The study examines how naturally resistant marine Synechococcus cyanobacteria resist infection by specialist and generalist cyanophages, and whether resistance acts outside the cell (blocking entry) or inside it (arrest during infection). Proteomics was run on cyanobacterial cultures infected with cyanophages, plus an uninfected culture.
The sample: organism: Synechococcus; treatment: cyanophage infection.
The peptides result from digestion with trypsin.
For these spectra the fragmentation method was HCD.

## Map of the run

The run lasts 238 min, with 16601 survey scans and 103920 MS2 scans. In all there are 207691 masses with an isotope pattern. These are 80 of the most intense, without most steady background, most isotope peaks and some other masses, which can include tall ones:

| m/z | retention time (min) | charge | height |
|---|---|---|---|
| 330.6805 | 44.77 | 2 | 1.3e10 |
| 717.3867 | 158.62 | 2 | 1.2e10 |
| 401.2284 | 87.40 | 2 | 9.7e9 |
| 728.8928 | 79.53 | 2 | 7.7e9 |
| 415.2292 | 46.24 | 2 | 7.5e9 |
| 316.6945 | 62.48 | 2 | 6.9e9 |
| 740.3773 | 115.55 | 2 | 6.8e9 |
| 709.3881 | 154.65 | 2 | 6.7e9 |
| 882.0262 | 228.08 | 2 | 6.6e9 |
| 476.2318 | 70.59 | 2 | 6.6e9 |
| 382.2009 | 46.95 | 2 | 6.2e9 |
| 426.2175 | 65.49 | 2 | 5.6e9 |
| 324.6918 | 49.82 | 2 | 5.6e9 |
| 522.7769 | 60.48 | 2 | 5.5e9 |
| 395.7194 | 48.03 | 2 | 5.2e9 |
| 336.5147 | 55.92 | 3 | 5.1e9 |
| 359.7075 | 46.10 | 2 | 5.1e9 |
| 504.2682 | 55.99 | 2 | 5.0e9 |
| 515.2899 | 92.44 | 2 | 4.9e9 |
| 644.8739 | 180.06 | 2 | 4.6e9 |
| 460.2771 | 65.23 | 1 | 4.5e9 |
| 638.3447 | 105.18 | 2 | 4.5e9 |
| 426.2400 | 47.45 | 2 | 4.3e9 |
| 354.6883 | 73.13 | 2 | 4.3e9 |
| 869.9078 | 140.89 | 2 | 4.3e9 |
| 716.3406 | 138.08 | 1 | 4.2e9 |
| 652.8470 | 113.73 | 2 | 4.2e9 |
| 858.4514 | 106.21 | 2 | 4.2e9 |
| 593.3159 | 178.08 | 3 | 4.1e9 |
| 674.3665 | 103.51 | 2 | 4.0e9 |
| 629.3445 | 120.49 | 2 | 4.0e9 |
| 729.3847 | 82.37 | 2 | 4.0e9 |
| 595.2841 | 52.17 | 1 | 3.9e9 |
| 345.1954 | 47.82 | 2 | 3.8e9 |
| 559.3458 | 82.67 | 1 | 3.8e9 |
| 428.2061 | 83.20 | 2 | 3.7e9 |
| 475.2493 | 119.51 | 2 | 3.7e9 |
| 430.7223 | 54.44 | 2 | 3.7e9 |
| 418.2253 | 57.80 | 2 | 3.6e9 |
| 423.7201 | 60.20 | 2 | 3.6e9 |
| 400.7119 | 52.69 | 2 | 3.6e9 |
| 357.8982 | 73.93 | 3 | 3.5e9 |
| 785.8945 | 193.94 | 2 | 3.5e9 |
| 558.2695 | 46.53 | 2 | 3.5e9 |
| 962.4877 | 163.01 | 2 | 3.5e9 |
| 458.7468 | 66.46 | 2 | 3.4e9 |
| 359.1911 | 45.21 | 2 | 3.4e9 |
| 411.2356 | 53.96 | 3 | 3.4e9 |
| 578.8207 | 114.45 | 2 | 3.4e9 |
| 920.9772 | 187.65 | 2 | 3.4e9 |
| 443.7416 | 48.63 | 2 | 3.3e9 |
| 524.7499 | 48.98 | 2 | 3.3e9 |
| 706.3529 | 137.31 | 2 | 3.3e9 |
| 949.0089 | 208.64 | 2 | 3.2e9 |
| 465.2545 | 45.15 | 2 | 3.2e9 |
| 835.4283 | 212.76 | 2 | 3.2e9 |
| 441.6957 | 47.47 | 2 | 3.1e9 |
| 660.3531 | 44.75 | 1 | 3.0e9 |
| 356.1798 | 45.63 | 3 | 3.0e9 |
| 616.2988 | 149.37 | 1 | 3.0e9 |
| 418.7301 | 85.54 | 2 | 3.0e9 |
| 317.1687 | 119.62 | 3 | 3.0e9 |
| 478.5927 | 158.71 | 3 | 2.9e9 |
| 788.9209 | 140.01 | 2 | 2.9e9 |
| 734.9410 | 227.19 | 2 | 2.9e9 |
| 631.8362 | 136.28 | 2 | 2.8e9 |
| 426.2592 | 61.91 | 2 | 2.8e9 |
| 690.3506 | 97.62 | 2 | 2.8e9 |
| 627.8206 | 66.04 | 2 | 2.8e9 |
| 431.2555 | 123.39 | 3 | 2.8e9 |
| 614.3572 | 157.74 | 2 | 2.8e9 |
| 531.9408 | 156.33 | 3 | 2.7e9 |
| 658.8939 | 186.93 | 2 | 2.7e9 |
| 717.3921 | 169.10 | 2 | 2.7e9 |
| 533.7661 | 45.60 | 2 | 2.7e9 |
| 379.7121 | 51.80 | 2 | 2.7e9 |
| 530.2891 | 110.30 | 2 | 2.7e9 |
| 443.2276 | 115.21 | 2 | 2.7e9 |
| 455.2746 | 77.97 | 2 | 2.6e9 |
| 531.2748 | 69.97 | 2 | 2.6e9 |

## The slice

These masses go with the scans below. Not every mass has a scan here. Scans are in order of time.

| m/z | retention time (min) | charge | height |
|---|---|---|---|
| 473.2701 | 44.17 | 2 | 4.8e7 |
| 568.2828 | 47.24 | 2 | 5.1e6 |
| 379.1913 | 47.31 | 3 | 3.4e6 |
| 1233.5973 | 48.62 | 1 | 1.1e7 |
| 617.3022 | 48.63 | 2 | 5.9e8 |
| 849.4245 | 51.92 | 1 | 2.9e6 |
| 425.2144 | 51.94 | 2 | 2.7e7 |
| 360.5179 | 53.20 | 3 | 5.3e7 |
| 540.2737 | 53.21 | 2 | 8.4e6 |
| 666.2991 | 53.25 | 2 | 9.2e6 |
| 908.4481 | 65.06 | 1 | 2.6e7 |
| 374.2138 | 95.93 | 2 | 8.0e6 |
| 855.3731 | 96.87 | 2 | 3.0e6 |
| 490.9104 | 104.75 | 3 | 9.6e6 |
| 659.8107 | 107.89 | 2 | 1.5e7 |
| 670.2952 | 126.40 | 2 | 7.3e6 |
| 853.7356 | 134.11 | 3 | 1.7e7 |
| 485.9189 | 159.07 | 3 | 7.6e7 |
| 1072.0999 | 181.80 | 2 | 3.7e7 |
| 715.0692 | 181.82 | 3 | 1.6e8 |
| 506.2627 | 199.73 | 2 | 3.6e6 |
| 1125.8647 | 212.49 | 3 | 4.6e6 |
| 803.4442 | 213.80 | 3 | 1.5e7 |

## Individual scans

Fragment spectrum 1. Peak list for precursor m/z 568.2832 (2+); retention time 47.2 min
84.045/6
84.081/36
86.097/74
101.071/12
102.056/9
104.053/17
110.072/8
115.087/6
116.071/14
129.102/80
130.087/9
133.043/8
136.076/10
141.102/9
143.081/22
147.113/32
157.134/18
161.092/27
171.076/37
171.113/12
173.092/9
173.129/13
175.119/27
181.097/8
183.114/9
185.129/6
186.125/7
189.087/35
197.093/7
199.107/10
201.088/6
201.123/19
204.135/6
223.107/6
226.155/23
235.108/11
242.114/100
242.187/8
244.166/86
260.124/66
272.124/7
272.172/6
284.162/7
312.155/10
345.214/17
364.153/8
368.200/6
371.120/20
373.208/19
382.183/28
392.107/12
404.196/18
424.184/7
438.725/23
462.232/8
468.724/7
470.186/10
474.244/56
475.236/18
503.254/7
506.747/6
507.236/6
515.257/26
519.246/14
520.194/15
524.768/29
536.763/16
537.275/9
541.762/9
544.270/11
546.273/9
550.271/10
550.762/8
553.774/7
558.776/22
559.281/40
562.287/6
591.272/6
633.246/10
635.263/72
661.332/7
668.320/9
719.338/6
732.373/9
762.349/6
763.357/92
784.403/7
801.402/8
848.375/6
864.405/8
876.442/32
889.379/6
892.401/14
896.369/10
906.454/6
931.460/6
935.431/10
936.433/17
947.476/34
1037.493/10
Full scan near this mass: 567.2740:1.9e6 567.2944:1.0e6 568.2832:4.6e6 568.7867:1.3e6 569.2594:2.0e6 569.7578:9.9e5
Potential peptides:
  STAIKC(+57.02)AC(+57.02)PK: very high
Fragment ions:
m/z 84.081: imm K-17
m/z 86.097: imm L/I
m/z 129.102: y1-18
m/z 130.087: y1-17
m/z 133.043: imm C(cam)
m/z 147.113: y1
m/z 157.134: int AI-28
m/z 161.092: a2
m/z 171.076: b2-18
m/z 173.092: int TA
m/z 185.129: int AI
m/z 189.087: b2
m/z 226.155: y2-18
m/z 242.114: b3-18
m/z 242.187: int IK
m/z 244.166: y2
m/z 260.124: b3
m/z 345.214: a4
m/z 373.208: b4
m/z 382.183: y6(2+)
m/z 392.107: int C(+57.02)AC(+57.02)
m/z 404.196: y3
m/z 438.725: y7(2+)
m/z 474.244: y8(2+)
m/z 475.236: y4
m/z 524.768: y9(2+)
m/z 559.281: precursor-18(2+)
m/z 635.263: y5
m/z 661.332: b6
m/z 732.373: b7
m/z 763.357: y6
m/z 864.405: a8
m/z 876.442: y7
m/z 892.401: b8
m/z 947.476: y8

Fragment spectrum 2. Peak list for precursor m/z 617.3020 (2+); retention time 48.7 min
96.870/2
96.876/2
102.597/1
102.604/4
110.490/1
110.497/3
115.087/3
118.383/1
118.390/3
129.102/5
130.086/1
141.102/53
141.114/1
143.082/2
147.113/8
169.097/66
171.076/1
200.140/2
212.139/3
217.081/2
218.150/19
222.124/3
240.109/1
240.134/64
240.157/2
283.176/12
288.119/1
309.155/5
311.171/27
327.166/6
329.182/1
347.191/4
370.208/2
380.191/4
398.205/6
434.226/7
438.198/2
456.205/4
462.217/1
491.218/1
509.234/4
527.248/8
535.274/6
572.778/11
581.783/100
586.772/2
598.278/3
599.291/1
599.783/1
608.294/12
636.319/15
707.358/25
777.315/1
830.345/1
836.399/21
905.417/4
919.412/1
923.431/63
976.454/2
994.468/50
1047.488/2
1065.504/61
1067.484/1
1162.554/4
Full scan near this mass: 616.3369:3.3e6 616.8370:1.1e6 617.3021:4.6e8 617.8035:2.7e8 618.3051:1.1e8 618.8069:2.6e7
Potential peptides:
  APAASEATTSEAK: very high
Fragment ions:
m/z 115.087: int AA-28
m/z 129.102: y1-18
m/z 130.086: y1-17
m/z 141.102: a2
m/z 143.082: int AA
m/z 147.113: y1
m/z 169.097: b2
m/z 200.140: y2-18
m/z 212.139: a3
m/z 217.081: int SE
m/z 218.150: y2
m/z 222.124: b3-18
m/z 240.134: b3
m/z 283.176: a4
m/z 288.119: int ASE
m/z 311.171: b4
m/z 327.166: int PAAS
m/z 329.182: y3-18
m/z 347.191: y3
m/z 370.208: a5
m/z 380.191: b5-18
m/z 398.205: b5
m/z 434.226: y4
m/z 456.205: int PAASE
m/z 462.217: y9(2+)
m/z 509.234: b6-18
m/z 527.248: b6
m/z 535.274: y5
m/z 572.778: y12-18(2+)
m/z 581.783: y12(2+)
m/z 598.278: b7
m/z 608.294: precursor-18(2+)
m/z 636.319: y6
m/z 707.358: y7
m/z 836.399: y8
m/z 905.417: y9-18
m/z 923.431: y9
m/z 976.454: y10-18
m/z 994.468: y10
m/z 1047.488: y11-18
m/z 1065.504: y11
m/z 1162.554: y12

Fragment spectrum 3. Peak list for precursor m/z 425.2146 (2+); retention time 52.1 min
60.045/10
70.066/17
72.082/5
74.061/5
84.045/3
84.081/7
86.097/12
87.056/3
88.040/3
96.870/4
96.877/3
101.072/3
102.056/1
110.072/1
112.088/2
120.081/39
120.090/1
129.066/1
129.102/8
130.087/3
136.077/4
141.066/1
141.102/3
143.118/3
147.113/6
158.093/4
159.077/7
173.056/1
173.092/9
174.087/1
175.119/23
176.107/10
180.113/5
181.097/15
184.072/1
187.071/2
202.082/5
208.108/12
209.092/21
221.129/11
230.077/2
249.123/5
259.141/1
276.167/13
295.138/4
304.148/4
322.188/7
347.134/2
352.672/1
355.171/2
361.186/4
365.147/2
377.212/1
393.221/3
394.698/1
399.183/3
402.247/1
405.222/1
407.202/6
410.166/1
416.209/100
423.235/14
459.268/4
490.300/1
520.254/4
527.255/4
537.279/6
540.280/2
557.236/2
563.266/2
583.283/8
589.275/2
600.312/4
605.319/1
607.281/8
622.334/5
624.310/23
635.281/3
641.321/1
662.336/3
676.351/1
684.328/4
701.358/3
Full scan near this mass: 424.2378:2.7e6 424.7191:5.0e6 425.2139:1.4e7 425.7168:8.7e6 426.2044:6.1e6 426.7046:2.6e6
Potential peptides:
  QPSNFTR: very high
Fragment ions:
m/z 60.045: imm S
m/z 70.066: imm P
m/z 74.061: imm T
m/z 84.045: imm Q-17
m/z 87.056: imm N
m/z 101.072: a1
m/z 112.088: imm R-17
m/z 120.081: imm F
m/z 158.093: y1-17
m/z 174.087: int SN-28
m/z 175.119: y1
m/z 184.072: int SN-18
m/z 202.082: int SN
m/z 208.108: b2-18
m/z 209.092: b2-17
m/z 221.129: int FT-28
m/z 249.123: int FT
m/z 259.141: y2-17
m/z 276.167: y2
m/z 295.138: b3-18
m/z 304.148: y5-17(2+)
m/z 352.672: y6-17(2+)
m/z 361.186: y6(2+)
m/z 405.222: y3-18
m/z 410.166: b4-17
m/z 416.209: precursor-18(2+)
m/z 423.235: y3
m/z 520.254: y4-17
m/z 537.279: y4
m/z 557.236: b5-17
m/z 607.281: y5-17
m/z 624.310: y5

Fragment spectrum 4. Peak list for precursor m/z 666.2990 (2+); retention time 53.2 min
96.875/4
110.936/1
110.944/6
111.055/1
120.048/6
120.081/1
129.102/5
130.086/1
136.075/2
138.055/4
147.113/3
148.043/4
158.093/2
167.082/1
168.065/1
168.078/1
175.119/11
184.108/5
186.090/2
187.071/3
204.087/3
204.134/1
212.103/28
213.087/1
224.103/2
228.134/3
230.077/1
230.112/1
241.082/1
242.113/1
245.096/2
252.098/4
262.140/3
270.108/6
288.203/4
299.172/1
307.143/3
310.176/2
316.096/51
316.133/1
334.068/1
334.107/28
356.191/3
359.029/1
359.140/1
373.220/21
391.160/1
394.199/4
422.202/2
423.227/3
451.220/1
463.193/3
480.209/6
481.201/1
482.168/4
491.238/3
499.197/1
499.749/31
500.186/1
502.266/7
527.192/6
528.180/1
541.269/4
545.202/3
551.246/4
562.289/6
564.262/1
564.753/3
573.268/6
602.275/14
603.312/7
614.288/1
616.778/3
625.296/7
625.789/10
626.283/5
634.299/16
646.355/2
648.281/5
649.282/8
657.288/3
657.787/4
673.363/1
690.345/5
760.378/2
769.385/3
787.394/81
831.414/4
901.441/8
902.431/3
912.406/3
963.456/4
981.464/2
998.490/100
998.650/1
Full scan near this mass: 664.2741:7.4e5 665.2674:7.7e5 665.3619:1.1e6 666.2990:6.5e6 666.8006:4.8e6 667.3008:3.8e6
Potential peptides:
  EGM(+15.99)PNPSTEPTR: very high
Fragment ions:
m/z 158.093: y1-17
m/z 175.119: y1
m/z 184.108: int PN-28
m/z 187.071: b2
m/z 212.103: int PN
m/z 245.096: int M(+15.99)P
m/z 270.108: b3-64
m/z 316.096: b3-18
m/z 334.107: b3
m/z 356.191: y3-17
m/z 359.140: int M(+15.99)PN
m/z 373.220: y3
m/z 394.199: y7(2+)
m/z 451.220: y8(2+)
m/z 481.201: b5-64
m/z 491.238: y9-17(2+)
m/z 499.749: y9(2+)
m/z 502.266: y4
m/z 527.192: b5-18
m/z 528.180: b5-17
m/z 541.269: y10-64(2+)
m/z 545.202: b5
m/z 564.262: y10-18(2+)
m/z 564.753: y10-17(2+)
m/z 573.268: y10(2+)
m/z 603.312: y5
m/z 634.299: precursor-64(2+)
m/z 657.288: precursor-18(2+)
m/z 657.787: precursor-17(2+)
m/z 690.345: y6
m/z 769.385: y7-18
m/z 787.394: y7
m/z 901.441: y8
m/z 981.464: y9-17
m/z 998.490: y9

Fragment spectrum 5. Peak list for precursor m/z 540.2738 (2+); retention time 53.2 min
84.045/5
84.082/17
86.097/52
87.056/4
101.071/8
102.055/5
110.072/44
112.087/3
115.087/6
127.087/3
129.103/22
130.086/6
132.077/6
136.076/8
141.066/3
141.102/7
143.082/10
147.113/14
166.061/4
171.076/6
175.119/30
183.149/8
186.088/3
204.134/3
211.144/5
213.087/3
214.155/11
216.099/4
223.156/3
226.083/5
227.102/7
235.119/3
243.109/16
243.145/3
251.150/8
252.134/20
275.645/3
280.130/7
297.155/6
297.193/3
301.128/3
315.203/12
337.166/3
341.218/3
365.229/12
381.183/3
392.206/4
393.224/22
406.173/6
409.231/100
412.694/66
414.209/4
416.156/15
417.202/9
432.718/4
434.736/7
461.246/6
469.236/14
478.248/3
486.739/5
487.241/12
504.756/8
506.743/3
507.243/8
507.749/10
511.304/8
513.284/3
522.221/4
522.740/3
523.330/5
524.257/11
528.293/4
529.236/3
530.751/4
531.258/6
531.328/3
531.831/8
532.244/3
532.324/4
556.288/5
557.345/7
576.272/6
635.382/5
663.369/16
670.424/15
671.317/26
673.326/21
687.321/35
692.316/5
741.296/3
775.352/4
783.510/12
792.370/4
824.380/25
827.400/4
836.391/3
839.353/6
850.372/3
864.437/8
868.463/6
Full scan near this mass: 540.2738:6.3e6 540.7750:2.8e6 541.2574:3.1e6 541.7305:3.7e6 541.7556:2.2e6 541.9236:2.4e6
Potential peptides:
  AAIHYDPHR: very high
Fragment ions:
m/z 86.097: imm L/I
m/z 110.072: imm H
m/z 112.087: imm R-17
m/z 115.087: a2
m/z 136.076: imm Y
m/z 143.082: b2
m/z 175.119: y1
m/z 213.087: int DP
m/z 223.156: int IH-28
m/z 235.119: int PH
m/z 251.150: int IH
m/z 301.128: int HY
m/z 365.229: a4
m/z 392.206: y3-17
m/z 393.224: b4
m/z 409.231: y3
m/z 412.694: y6(2+)
m/z 416.156: int HYD
m/z 469.236: y7(2+)
m/z 504.756: y8(2+)
m/z 524.257: y4
m/z 528.293: a5
m/z 556.288: b5
m/z 671.317: b6
m/z 687.321: y5
m/z 824.380: y6

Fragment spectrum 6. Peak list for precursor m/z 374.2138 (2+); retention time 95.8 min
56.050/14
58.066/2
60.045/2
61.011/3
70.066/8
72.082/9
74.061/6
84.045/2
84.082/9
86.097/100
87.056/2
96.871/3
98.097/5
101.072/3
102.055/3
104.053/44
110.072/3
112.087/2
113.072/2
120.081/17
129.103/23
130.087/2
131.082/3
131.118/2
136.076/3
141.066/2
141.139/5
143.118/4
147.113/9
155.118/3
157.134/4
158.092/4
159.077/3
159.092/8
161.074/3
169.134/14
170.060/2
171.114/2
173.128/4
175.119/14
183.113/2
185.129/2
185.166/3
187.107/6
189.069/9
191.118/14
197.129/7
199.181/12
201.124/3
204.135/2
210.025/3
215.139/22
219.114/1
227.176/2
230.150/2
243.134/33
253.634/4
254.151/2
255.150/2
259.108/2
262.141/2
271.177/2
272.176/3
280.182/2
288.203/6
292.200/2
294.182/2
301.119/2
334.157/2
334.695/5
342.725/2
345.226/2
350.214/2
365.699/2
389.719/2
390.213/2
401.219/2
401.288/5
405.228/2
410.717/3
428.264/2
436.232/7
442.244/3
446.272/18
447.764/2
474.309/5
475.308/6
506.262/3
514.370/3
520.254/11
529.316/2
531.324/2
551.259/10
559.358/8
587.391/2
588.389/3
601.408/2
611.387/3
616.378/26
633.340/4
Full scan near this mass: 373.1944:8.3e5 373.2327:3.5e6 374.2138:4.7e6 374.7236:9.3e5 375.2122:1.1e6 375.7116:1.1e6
Potential peptides:
  MGIGTLR: high
Fragment ions:
m/z 74.061: imm T
m/z 86.097: imm L/I
m/z 104.053: imm M
m/z 112.087: imm R-17
m/z 158.092: y1-17
m/z 161.074: a2
m/z 175.119: y1
m/z 189.069: b2
m/z 271.177: y2-17
m/z 280.182: y5(2+)
m/z 288.203: y2
m/z 365.699: precursor-17(2+)
m/z 428.264: y4-18
m/z 446.272: y4
m/z 559.358: y5
m/z 616.378: y6

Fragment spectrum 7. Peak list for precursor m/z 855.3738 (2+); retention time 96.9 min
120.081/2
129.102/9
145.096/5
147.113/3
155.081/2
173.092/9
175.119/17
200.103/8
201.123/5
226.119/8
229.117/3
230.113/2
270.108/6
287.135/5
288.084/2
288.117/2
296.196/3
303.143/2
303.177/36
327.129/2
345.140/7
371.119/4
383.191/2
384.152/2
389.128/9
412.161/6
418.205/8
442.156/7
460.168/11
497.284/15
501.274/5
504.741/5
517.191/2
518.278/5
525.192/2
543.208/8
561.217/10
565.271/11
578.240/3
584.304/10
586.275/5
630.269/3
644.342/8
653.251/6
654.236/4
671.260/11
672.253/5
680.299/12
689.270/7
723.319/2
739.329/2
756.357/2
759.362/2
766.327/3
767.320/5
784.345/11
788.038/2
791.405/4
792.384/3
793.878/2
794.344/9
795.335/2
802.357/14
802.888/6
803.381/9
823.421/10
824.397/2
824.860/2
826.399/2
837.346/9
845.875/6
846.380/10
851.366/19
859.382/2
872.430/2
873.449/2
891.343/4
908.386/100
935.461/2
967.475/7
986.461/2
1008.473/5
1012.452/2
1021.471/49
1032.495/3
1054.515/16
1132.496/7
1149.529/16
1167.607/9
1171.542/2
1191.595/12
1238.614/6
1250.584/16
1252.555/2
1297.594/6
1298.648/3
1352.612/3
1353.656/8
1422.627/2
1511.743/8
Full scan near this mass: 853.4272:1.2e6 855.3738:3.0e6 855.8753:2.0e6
Potential peptides:
  ATN(+0.98)GDTQLGGNDFDQR: very high
Fragment ions:
m/z 120.081: imm F
m/z 145.096: a2
m/z 155.081: b2-18
m/z 173.092: b2
m/z 175.119: y1
m/z 230.113: int TQ
m/z 270.108: b3-18
m/z 288.084: int N(+0.98)GD
m/z 288.117: b3
m/z 303.177: y2
m/z 327.129: b4-18
m/z 345.140: b4
m/z 389.128: int TN(+0.98)GD
m/z 418.205: y3
m/z 442.156: b5-18
m/z 460.168: b5
m/z 543.208: b6-18
m/z 561.217: b6
m/z 565.271: y4
m/z 671.260: b7-18
m/z 672.253: b7-17
m/z 680.299: y5
m/z 689.270: b7
m/z 784.345: b8-18
m/z 794.344: y6
m/z 802.357: b8
m/z 851.366: y7
m/z 859.382: b9
m/z 908.386: y8
m/z 1021.471: y9
m/z 1132.496: y10-17
m/z 1149.529: y10
m/z 1250.584: y11
m/z 1422.627: y13

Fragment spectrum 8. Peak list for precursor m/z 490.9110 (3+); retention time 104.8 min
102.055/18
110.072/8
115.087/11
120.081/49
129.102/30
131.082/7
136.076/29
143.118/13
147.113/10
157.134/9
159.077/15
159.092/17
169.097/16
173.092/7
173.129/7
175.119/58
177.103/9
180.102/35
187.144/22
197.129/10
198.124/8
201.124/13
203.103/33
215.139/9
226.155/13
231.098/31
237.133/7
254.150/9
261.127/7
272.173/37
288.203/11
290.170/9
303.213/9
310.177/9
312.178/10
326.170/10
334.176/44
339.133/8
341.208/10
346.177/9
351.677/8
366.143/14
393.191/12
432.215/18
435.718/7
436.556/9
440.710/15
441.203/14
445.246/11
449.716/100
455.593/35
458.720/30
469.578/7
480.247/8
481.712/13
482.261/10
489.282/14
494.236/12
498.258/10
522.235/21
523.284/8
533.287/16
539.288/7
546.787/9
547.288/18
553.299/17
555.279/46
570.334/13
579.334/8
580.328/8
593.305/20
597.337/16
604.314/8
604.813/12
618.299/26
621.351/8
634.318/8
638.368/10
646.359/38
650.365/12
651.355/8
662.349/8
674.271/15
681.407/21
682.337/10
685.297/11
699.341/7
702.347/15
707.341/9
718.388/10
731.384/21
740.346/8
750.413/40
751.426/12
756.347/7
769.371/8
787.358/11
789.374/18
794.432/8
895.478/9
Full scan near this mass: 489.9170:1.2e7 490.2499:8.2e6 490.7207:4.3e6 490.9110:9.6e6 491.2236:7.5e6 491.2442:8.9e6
Potential peptides:
  VHEQVM(+15.99)LWQER: high
Fragment ions:
m/z 102.055: imm E
m/z 110.072: imm H
m/z 159.092: imm W
m/z 175.119: y1
m/z 237.133: b2
m/z 469.578: precursor-64(3+)
m/z 480.247: y7-18(2+)
m/z 494.236: b4
m/z 593.305: b5
m/z 618.299: y4
m/z 731.384: y5
m/z 740.346: b6

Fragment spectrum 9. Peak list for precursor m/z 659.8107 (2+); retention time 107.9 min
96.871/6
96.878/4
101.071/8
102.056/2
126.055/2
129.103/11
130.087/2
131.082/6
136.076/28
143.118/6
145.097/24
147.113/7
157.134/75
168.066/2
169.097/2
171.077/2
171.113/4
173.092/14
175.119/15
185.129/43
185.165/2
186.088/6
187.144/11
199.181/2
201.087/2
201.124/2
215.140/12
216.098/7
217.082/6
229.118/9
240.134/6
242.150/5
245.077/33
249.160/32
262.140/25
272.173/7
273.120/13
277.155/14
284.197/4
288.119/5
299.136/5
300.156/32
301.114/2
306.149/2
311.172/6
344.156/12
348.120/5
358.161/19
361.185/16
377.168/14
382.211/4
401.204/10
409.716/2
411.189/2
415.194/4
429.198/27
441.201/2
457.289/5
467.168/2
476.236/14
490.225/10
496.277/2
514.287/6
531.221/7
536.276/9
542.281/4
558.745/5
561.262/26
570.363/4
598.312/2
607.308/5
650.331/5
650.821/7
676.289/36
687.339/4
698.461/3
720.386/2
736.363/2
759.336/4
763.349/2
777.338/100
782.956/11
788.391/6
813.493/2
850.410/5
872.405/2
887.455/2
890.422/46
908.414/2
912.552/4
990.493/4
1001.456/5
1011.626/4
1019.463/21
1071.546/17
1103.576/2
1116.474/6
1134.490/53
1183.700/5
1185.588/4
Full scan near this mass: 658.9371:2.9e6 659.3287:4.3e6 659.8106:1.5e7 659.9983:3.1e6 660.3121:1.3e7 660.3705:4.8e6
Potential peptides:
  ALDELTDAEGER: very high
Fragment ions:
m/z 102.056: imm E
m/z 157.134: a2
m/z 173.092: int AE-28
m/z 175.119: y1
m/z 185.129: b2
m/z 187.144: int LT-28
m/z 201.087: int AE
m/z 201.124: int LD-28
m/z 215.140: int LT
m/z 217.082: int TD
m/z 229.118: int LD
m/z 245.077: int DE
m/z 288.119: int TDA
m/z 300.156: b3
m/z 344.156: y3-17
m/z 358.161: int LDE
m/z 361.185: y3
m/z 401.204: a4
m/z 411.189: b4-18
m/z 429.198: b4
m/z 490.225: y4
m/z 514.287: a5
m/z 542.281: b5
m/z 558.745: y10-18(2+)
m/z 561.262: y5
m/z 676.289: y6
m/z 777.338: y7
m/z 872.405: y8-18
m/z 890.422: y8
m/z 1001.456: y9-18
m/z 1019.463: y9
m/z 1116.474: y10-18
m/z 1134.490: y10

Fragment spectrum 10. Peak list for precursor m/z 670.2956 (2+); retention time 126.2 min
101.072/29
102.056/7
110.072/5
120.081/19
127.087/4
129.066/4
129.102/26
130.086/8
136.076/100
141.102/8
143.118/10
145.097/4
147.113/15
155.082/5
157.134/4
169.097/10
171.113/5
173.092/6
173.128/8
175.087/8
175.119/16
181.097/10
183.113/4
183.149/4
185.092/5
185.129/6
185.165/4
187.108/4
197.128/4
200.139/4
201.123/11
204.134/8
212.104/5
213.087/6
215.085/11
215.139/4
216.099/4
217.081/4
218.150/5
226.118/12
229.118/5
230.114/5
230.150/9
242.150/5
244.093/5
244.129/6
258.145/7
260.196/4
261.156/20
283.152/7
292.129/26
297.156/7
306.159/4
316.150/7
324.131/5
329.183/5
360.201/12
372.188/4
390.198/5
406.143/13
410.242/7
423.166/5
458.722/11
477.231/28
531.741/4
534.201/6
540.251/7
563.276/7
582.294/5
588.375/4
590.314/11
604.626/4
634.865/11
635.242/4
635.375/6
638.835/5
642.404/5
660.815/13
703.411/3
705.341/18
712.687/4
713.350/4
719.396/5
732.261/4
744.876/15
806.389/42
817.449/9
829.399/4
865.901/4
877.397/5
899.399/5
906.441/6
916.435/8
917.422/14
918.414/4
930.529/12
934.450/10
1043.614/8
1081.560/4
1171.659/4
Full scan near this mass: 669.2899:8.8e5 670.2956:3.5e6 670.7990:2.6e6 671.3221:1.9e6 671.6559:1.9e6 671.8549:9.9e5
Potential peptides:
  C(+39.99)VYQTDISENK: moderate
Fragment ions:
m/z 101.072: imm Q
m/z 102.056: imm E
m/z 129.102: y1-18
m/z 130.086: y1-17
m/z 136.076: imm Y
m/z 147.113: y1
m/z 215.085: a2
m/z 244.129: y2-17
m/z 261.156: y2
m/z 316.150: int DIS
m/z 372.188: y3-18
m/z 390.198: y3
m/z 406.143: b3
m/z 458.722: y8-18(2+)
m/z 477.231: y4
m/z 534.201: b4
m/z 540.251: y9-18(2+)
m/z 590.314: y5
m/z 705.341: y6
m/z 732.261: b6-18
m/z 806.389: y7
m/z 916.435: y8-18
m/z 917.422: y8-17
m/z 934.450: y8

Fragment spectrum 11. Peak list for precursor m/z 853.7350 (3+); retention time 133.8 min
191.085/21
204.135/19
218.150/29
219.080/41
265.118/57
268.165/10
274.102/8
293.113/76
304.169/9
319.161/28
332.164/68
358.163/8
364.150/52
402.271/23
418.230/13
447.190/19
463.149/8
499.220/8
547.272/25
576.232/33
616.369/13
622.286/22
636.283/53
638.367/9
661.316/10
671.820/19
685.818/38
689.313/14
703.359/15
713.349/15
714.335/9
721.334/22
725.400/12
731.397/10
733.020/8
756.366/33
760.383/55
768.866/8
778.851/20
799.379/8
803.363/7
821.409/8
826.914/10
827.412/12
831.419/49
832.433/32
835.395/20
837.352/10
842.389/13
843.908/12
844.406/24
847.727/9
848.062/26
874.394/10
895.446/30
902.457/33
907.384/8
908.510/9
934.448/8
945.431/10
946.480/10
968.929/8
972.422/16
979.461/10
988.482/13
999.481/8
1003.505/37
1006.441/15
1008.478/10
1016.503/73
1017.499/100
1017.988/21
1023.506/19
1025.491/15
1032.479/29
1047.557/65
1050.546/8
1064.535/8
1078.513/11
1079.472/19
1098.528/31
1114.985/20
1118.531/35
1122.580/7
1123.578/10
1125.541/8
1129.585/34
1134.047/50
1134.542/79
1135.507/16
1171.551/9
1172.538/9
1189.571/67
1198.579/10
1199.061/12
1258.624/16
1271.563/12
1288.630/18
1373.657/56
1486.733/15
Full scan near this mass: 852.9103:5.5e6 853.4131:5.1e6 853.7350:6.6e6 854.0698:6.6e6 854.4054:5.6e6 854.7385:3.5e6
Potential peptides:
  YEAYGWHVQHVADGNTDVDAIAK: very high
Fragment ions:
m/z 218.150: y2
m/z 265.118: a2
m/z 293.113: b2
m/z 364.150: b3
m/z 402.271: y4
m/z 616.369: y6
m/z 636.283: b10(2+)
m/z 685.818: b11(2+)
m/z 713.349: y14(2+)
m/z 721.334: b12(2+)
m/z 731.397: y7
m/z 756.366: y21(3+)
m/z 768.866: y15-17(2+)
m/z 778.851: b13(2+)
m/z 799.379: y22(3+)
m/z 826.914: y16(2+)
m/z 827.412: y16(2+) isotope
m/z 832.433: y8
m/z 847.727: precursor-18(3+)
m/z 848.062: precursor-17(3+)
m/z 895.446: y17(2+)
m/z 907.384: b7
m/z 946.480: y9
m/z 972.422: b17(2+)
m/z 988.482: y18(2+)
m/z 1003.505: y10
m/z 1006.441: b8
m/z 1008.478: y19-17(2+)
m/z 1079.472: b19(2+)
m/z 1098.528: y20(2+)
m/z 1114.985: b20(2+)
m/z 1118.531: y11
m/z 1125.541: y21-17(2+)
m/z 1134.047: y21(2+)
m/z 1134.542: y21(2+) isotope
m/z 1172.538: y12-17
m/z 1189.571: y12
m/z 1198.579: y22(2+)
m/z 1271.563: b10
m/z 1288.630: y13
Probably mixed in: M(+15.99)AIDEINAAGGVEVDGK [z=2] - y2 204.135, b2 219.080, y3 319.161, b3 332.164, y4 418.230, b4 447.190, y5 547.272, b5 576.232, b6 689.313, y7 703.359, y8 760.383, b7 803.363, y9 831.419, b8 874.394, y10 902.457, b9 945.431, y11 1016.503, y12 1129.585, y13 1258.624, y14 1373.657, y15 1486.733

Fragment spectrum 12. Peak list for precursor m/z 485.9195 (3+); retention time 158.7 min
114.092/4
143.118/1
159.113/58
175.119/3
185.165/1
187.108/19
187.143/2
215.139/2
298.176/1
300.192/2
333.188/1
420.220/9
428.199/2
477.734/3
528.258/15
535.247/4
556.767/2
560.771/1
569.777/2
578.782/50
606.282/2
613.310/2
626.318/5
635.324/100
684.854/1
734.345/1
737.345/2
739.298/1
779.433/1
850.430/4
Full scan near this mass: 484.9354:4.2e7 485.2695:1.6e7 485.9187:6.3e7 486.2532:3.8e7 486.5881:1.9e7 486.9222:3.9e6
Potential peptides: unknown

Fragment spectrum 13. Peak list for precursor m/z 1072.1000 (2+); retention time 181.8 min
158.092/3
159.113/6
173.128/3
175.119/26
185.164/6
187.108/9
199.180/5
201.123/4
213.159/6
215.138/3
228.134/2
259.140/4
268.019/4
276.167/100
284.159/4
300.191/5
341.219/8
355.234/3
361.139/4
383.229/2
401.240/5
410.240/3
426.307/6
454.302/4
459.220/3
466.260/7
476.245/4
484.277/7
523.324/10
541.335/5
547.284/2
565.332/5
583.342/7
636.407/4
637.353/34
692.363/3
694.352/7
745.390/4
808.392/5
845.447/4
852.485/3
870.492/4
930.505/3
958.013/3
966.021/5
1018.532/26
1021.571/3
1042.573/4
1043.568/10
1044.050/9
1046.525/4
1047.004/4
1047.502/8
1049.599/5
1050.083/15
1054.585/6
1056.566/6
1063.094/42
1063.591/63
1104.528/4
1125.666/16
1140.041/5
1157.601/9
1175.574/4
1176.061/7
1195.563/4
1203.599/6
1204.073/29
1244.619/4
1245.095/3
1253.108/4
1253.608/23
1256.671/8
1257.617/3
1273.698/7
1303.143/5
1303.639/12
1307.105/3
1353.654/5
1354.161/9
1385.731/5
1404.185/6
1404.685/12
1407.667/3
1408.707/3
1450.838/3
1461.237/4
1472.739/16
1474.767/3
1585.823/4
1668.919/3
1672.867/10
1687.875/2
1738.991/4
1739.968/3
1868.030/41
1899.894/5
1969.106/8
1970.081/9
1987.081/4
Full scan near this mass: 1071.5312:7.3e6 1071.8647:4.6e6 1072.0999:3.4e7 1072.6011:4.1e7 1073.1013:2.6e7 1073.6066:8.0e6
Potential peptides:
  VLAGLSISEVRPINFAAETR: very high
Fragment ions:
m/z 158.092: y1-17
m/z 173.128: int LS-28
m/z 175.119: y1
m/z 185.164: a2
m/z 201.123: int LS
m/z 213.159: b2
m/z 228.134: int IN
m/z 259.140: y2-17
m/z 276.167: y2
m/z 341.219: b4
m/z 355.234: int LAGL
m/z 401.240: int LSIS
m/z 426.307: a5
m/z 454.302: b5
m/z 459.220: y4-17
m/z 476.245: y4
m/z 523.324: b6-18
m/z 541.335: b6
m/z 547.284: y5
m/z 636.407: b7-18
m/z 637.353: y11(2+)
m/z 694.352: y6
m/z 745.390: y13(2+)
m/z 808.392: y7
m/z 845.447: y15(2+)
m/z 852.485: b9-18
m/z 870.492: b9
m/z 930.505: y17(2+)
m/z 966.021: y18(2+)
m/z 1018.532: y9
m/z 1063.094: precursor-18(2+)
m/z 1063.591: precursor-17(2+)
m/z 1125.666: b11
m/z 1157.601: y10-17
m/z 1256.671: y11-17
m/z 1273.698: y11
m/z 1385.731: y12-17
m/z 1472.739: y13-17
m/z 1585.823: y14-17
m/z 1672.867: y15-17
m/z 1738.991: b17
m/z 1868.030: b18

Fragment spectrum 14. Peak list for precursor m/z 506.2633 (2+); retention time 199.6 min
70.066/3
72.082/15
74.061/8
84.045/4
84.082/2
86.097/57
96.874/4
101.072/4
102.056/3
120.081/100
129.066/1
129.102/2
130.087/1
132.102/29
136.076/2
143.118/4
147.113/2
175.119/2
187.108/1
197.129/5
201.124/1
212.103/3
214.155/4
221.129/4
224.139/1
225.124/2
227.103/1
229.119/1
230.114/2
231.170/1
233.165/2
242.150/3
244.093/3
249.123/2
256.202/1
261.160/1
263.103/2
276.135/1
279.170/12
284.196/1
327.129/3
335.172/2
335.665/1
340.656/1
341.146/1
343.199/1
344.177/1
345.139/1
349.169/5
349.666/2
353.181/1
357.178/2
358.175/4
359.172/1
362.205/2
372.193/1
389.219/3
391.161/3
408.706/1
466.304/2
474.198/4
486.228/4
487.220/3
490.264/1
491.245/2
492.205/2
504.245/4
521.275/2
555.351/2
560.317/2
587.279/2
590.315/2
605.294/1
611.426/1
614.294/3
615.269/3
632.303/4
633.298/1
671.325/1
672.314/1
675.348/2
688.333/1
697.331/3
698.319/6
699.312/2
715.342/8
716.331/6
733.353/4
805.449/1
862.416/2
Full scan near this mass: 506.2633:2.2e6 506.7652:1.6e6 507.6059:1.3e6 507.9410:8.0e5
Potential peptides:
  QLFDQTFI: very high
Fragment ions:
m/z 74.061: imm T
m/z 84.045: imm Q-17
m/z 86.097: imm L/I
m/z 101.072: a1
m/z 120.081: imm F
m/z 132.102: y1
m/z 212.103: int QT-18
m/z 214.155: a2
m/z 221.129: int TF-28
m/z 224.139: b2-18
m/z 225.124: b2-17
m/z 230.114: int QT
m/z 242.150: b2
m/z 244.093: int DQ
m/z 249.123: int TF
m/z 261.160: y2-18
m/z 263.103: int FD
m/z 279.170: y2
m/z 327.129: int DQT-18
m/z 345.139: int DQT
m/z 362.205: y3-18
m/z 372.193: b3-17
m/z 389.219: b3
m/z 391.161: int FDQ
m/z 487.220: b4-17
m/z 490.264: y4-18
m/z 491.245: y4-17
m/z 504.245: b4
m/z 605.294: y5-18
m/z 614.294: b5-18
m/z 632.303: b5
m/z 715.342: b6-18
m/z 716.331: b6-17
m/z 733.353: b6
m/z 862.416: b7-18

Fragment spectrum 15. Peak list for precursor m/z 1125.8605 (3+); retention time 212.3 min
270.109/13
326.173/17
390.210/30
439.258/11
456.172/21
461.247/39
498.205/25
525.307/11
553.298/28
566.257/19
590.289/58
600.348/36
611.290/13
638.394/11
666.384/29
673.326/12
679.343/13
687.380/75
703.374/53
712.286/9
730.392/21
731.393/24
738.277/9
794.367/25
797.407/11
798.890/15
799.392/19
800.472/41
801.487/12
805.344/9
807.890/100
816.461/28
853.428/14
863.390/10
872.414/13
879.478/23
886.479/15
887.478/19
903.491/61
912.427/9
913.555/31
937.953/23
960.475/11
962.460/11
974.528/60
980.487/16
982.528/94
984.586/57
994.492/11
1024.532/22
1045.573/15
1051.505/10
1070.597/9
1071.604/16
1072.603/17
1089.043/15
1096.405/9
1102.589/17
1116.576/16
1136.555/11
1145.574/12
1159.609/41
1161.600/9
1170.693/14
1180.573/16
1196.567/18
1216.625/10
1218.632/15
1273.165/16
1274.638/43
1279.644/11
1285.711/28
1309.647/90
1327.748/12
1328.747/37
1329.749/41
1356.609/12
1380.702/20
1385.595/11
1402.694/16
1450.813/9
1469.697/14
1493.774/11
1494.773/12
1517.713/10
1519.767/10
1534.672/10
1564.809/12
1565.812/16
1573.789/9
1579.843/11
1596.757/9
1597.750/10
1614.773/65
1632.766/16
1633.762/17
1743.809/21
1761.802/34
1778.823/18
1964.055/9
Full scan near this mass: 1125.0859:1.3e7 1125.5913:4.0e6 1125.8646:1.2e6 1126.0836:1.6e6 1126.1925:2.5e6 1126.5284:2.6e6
Potential peptides:
  GGIPDIISDGVN(+0.98)GC(+57.02)LYEPDGADGGAASLIEASQR: high
Fragment ions:
m/z 270.109: int PDG
m/z 326.173: int IPD
m/z 390.210: y3
m/z 439.258: int IPDI
m/z 456.172: int PDGAD
m/z 461.247: y4
m/z 525.307: a6
m/z 553.298: b6
m/z 590.289: y5
m/z 666.384: b7
m/z 703.374: y6
m/z 798.890: y17-18(2+)
m/z 799.392: y17-18(2+) isotope
m/z 807.890: y17(2+)
m/z 816.461: y7
m/z 872.414: y18(2+)
m/z 903.491: y8
m/z 974.528: y9
m/z 1024.532: b11
m/z 1045.573: y10
m/z 1102.589: y11
m/z 1159.609: y12
m/z 1274.638: y13
m/z 1356.609: b14
m/z 1402.694: y15
m/z 1469.697: b15
m/z 1517.713: y16
m/z 1596.757: y17-18
m/z 1597.750: y17-17
m/z 1614.773: y17
m/z 1632.766: b16
m/z 1633.762: b16 isotope
m/z 1743.809: y18
m/z 1761.802: b17

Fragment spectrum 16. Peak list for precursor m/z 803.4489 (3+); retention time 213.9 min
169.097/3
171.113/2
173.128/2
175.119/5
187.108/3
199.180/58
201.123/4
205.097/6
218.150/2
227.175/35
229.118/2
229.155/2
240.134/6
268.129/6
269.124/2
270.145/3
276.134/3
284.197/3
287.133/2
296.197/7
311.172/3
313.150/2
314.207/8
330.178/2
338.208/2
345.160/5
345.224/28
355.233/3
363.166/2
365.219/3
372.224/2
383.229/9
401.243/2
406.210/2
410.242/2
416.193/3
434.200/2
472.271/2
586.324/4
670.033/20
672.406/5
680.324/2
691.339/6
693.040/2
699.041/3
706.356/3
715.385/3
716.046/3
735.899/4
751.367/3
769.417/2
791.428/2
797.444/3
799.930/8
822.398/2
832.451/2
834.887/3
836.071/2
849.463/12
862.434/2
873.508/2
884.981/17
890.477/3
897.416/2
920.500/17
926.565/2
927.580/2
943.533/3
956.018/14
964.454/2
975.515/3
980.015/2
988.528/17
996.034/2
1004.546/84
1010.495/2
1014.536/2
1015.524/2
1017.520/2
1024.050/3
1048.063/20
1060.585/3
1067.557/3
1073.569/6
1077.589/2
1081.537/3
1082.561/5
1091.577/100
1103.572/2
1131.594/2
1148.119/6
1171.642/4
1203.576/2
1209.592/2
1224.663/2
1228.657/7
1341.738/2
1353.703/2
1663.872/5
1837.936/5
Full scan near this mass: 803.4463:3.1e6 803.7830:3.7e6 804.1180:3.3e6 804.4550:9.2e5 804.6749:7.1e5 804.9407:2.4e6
Potential peptides:
  LLSSPAAAVQAVELDRDLVDGLR: high
Fragment ions:
m/z 169.097: int PA
m/z 171.113: int AV
m/z 173.128: int LS-28
m/z 175.119: y1
m/z 199.180: a2
m/z 201.123: int LS
m/z 227.175: b2
m/z 229.118: int VE
m/z 240.134: int PAA
m/z 296.197: b3-18
m/z 311.172: int PAAA
m/z 314.207: b3
m/z 345.224: y3
m/z 383.229: b4-18
m/z 401.243: b4
m/z 410.242: int PAAAV
m/z 472.271: y8(2+)
m/z 586.324: y10(2+)
m/z 672.406: y6
m/z 699.041: y20(3+)
m/z 735.899: y13(2+)
m/z 769.417: y7-18
m/z 797.444: precursor-18(3+)
m/z 799.930: y14(2+)
m/z 849.463: y15(2+)
m/z 884.981: y16(2+)
m/z 920.500: y17(2+)
m/z 943.533: y8
m/z 956.018: y18(2+)
m/z 996.034: y19-17(2+)
m/z 1004.546: y19(2+)
m/z 1048.063: y20(2+)
m/z 1091.577: y21(2+)
m/z 1148.119: y22(2+)
m/z 1171.642: y10

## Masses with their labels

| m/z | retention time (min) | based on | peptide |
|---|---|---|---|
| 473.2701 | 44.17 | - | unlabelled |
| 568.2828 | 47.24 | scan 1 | STAIKC(+57.02)AC(+57.02)PK |
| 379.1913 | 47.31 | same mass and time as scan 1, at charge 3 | STAIKC(+57.02)AC(+57.02)PK |
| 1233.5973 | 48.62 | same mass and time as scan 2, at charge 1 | APAASEATTSEAK |
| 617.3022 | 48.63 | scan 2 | APAASEATTSEAK |
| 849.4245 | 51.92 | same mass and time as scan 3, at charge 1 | QPSNFTR |
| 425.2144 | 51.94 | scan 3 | QPSNFTR |
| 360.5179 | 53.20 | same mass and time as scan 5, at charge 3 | AAIHYDPHR |
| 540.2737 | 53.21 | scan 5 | AAIHYDPHR |
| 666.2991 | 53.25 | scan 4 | EGM(+15.99)PNPSTEPTR |
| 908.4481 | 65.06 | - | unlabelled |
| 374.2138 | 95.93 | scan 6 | MGIGTLR |
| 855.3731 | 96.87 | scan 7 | ATN(+0.98)GDTQLGGNDFDQR |
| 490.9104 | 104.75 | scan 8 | VHEQVM(+15.99)LWQER |
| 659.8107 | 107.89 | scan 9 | ALDELTDAEGER |
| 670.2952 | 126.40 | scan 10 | C(+39.99)VYQTDISENK (uncertain) |
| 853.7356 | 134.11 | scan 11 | YEAYGWHVQHVADGNTDVDAIAK |
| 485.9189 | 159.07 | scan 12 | unlabelled |
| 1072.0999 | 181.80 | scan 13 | VLAGLSISEVRPINFAAETR |
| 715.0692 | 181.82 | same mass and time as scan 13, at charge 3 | VLAGLSISEVRPINFAAETR |
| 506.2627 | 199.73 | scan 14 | QLFDQTFI |
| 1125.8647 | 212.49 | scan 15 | GGIPDIISDGVN(+0.98)GC(+57.02)LYEPDGADGGAASLIEASQR |
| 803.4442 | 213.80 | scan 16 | LLSSPAAAVQAVELDRDLVDGLR |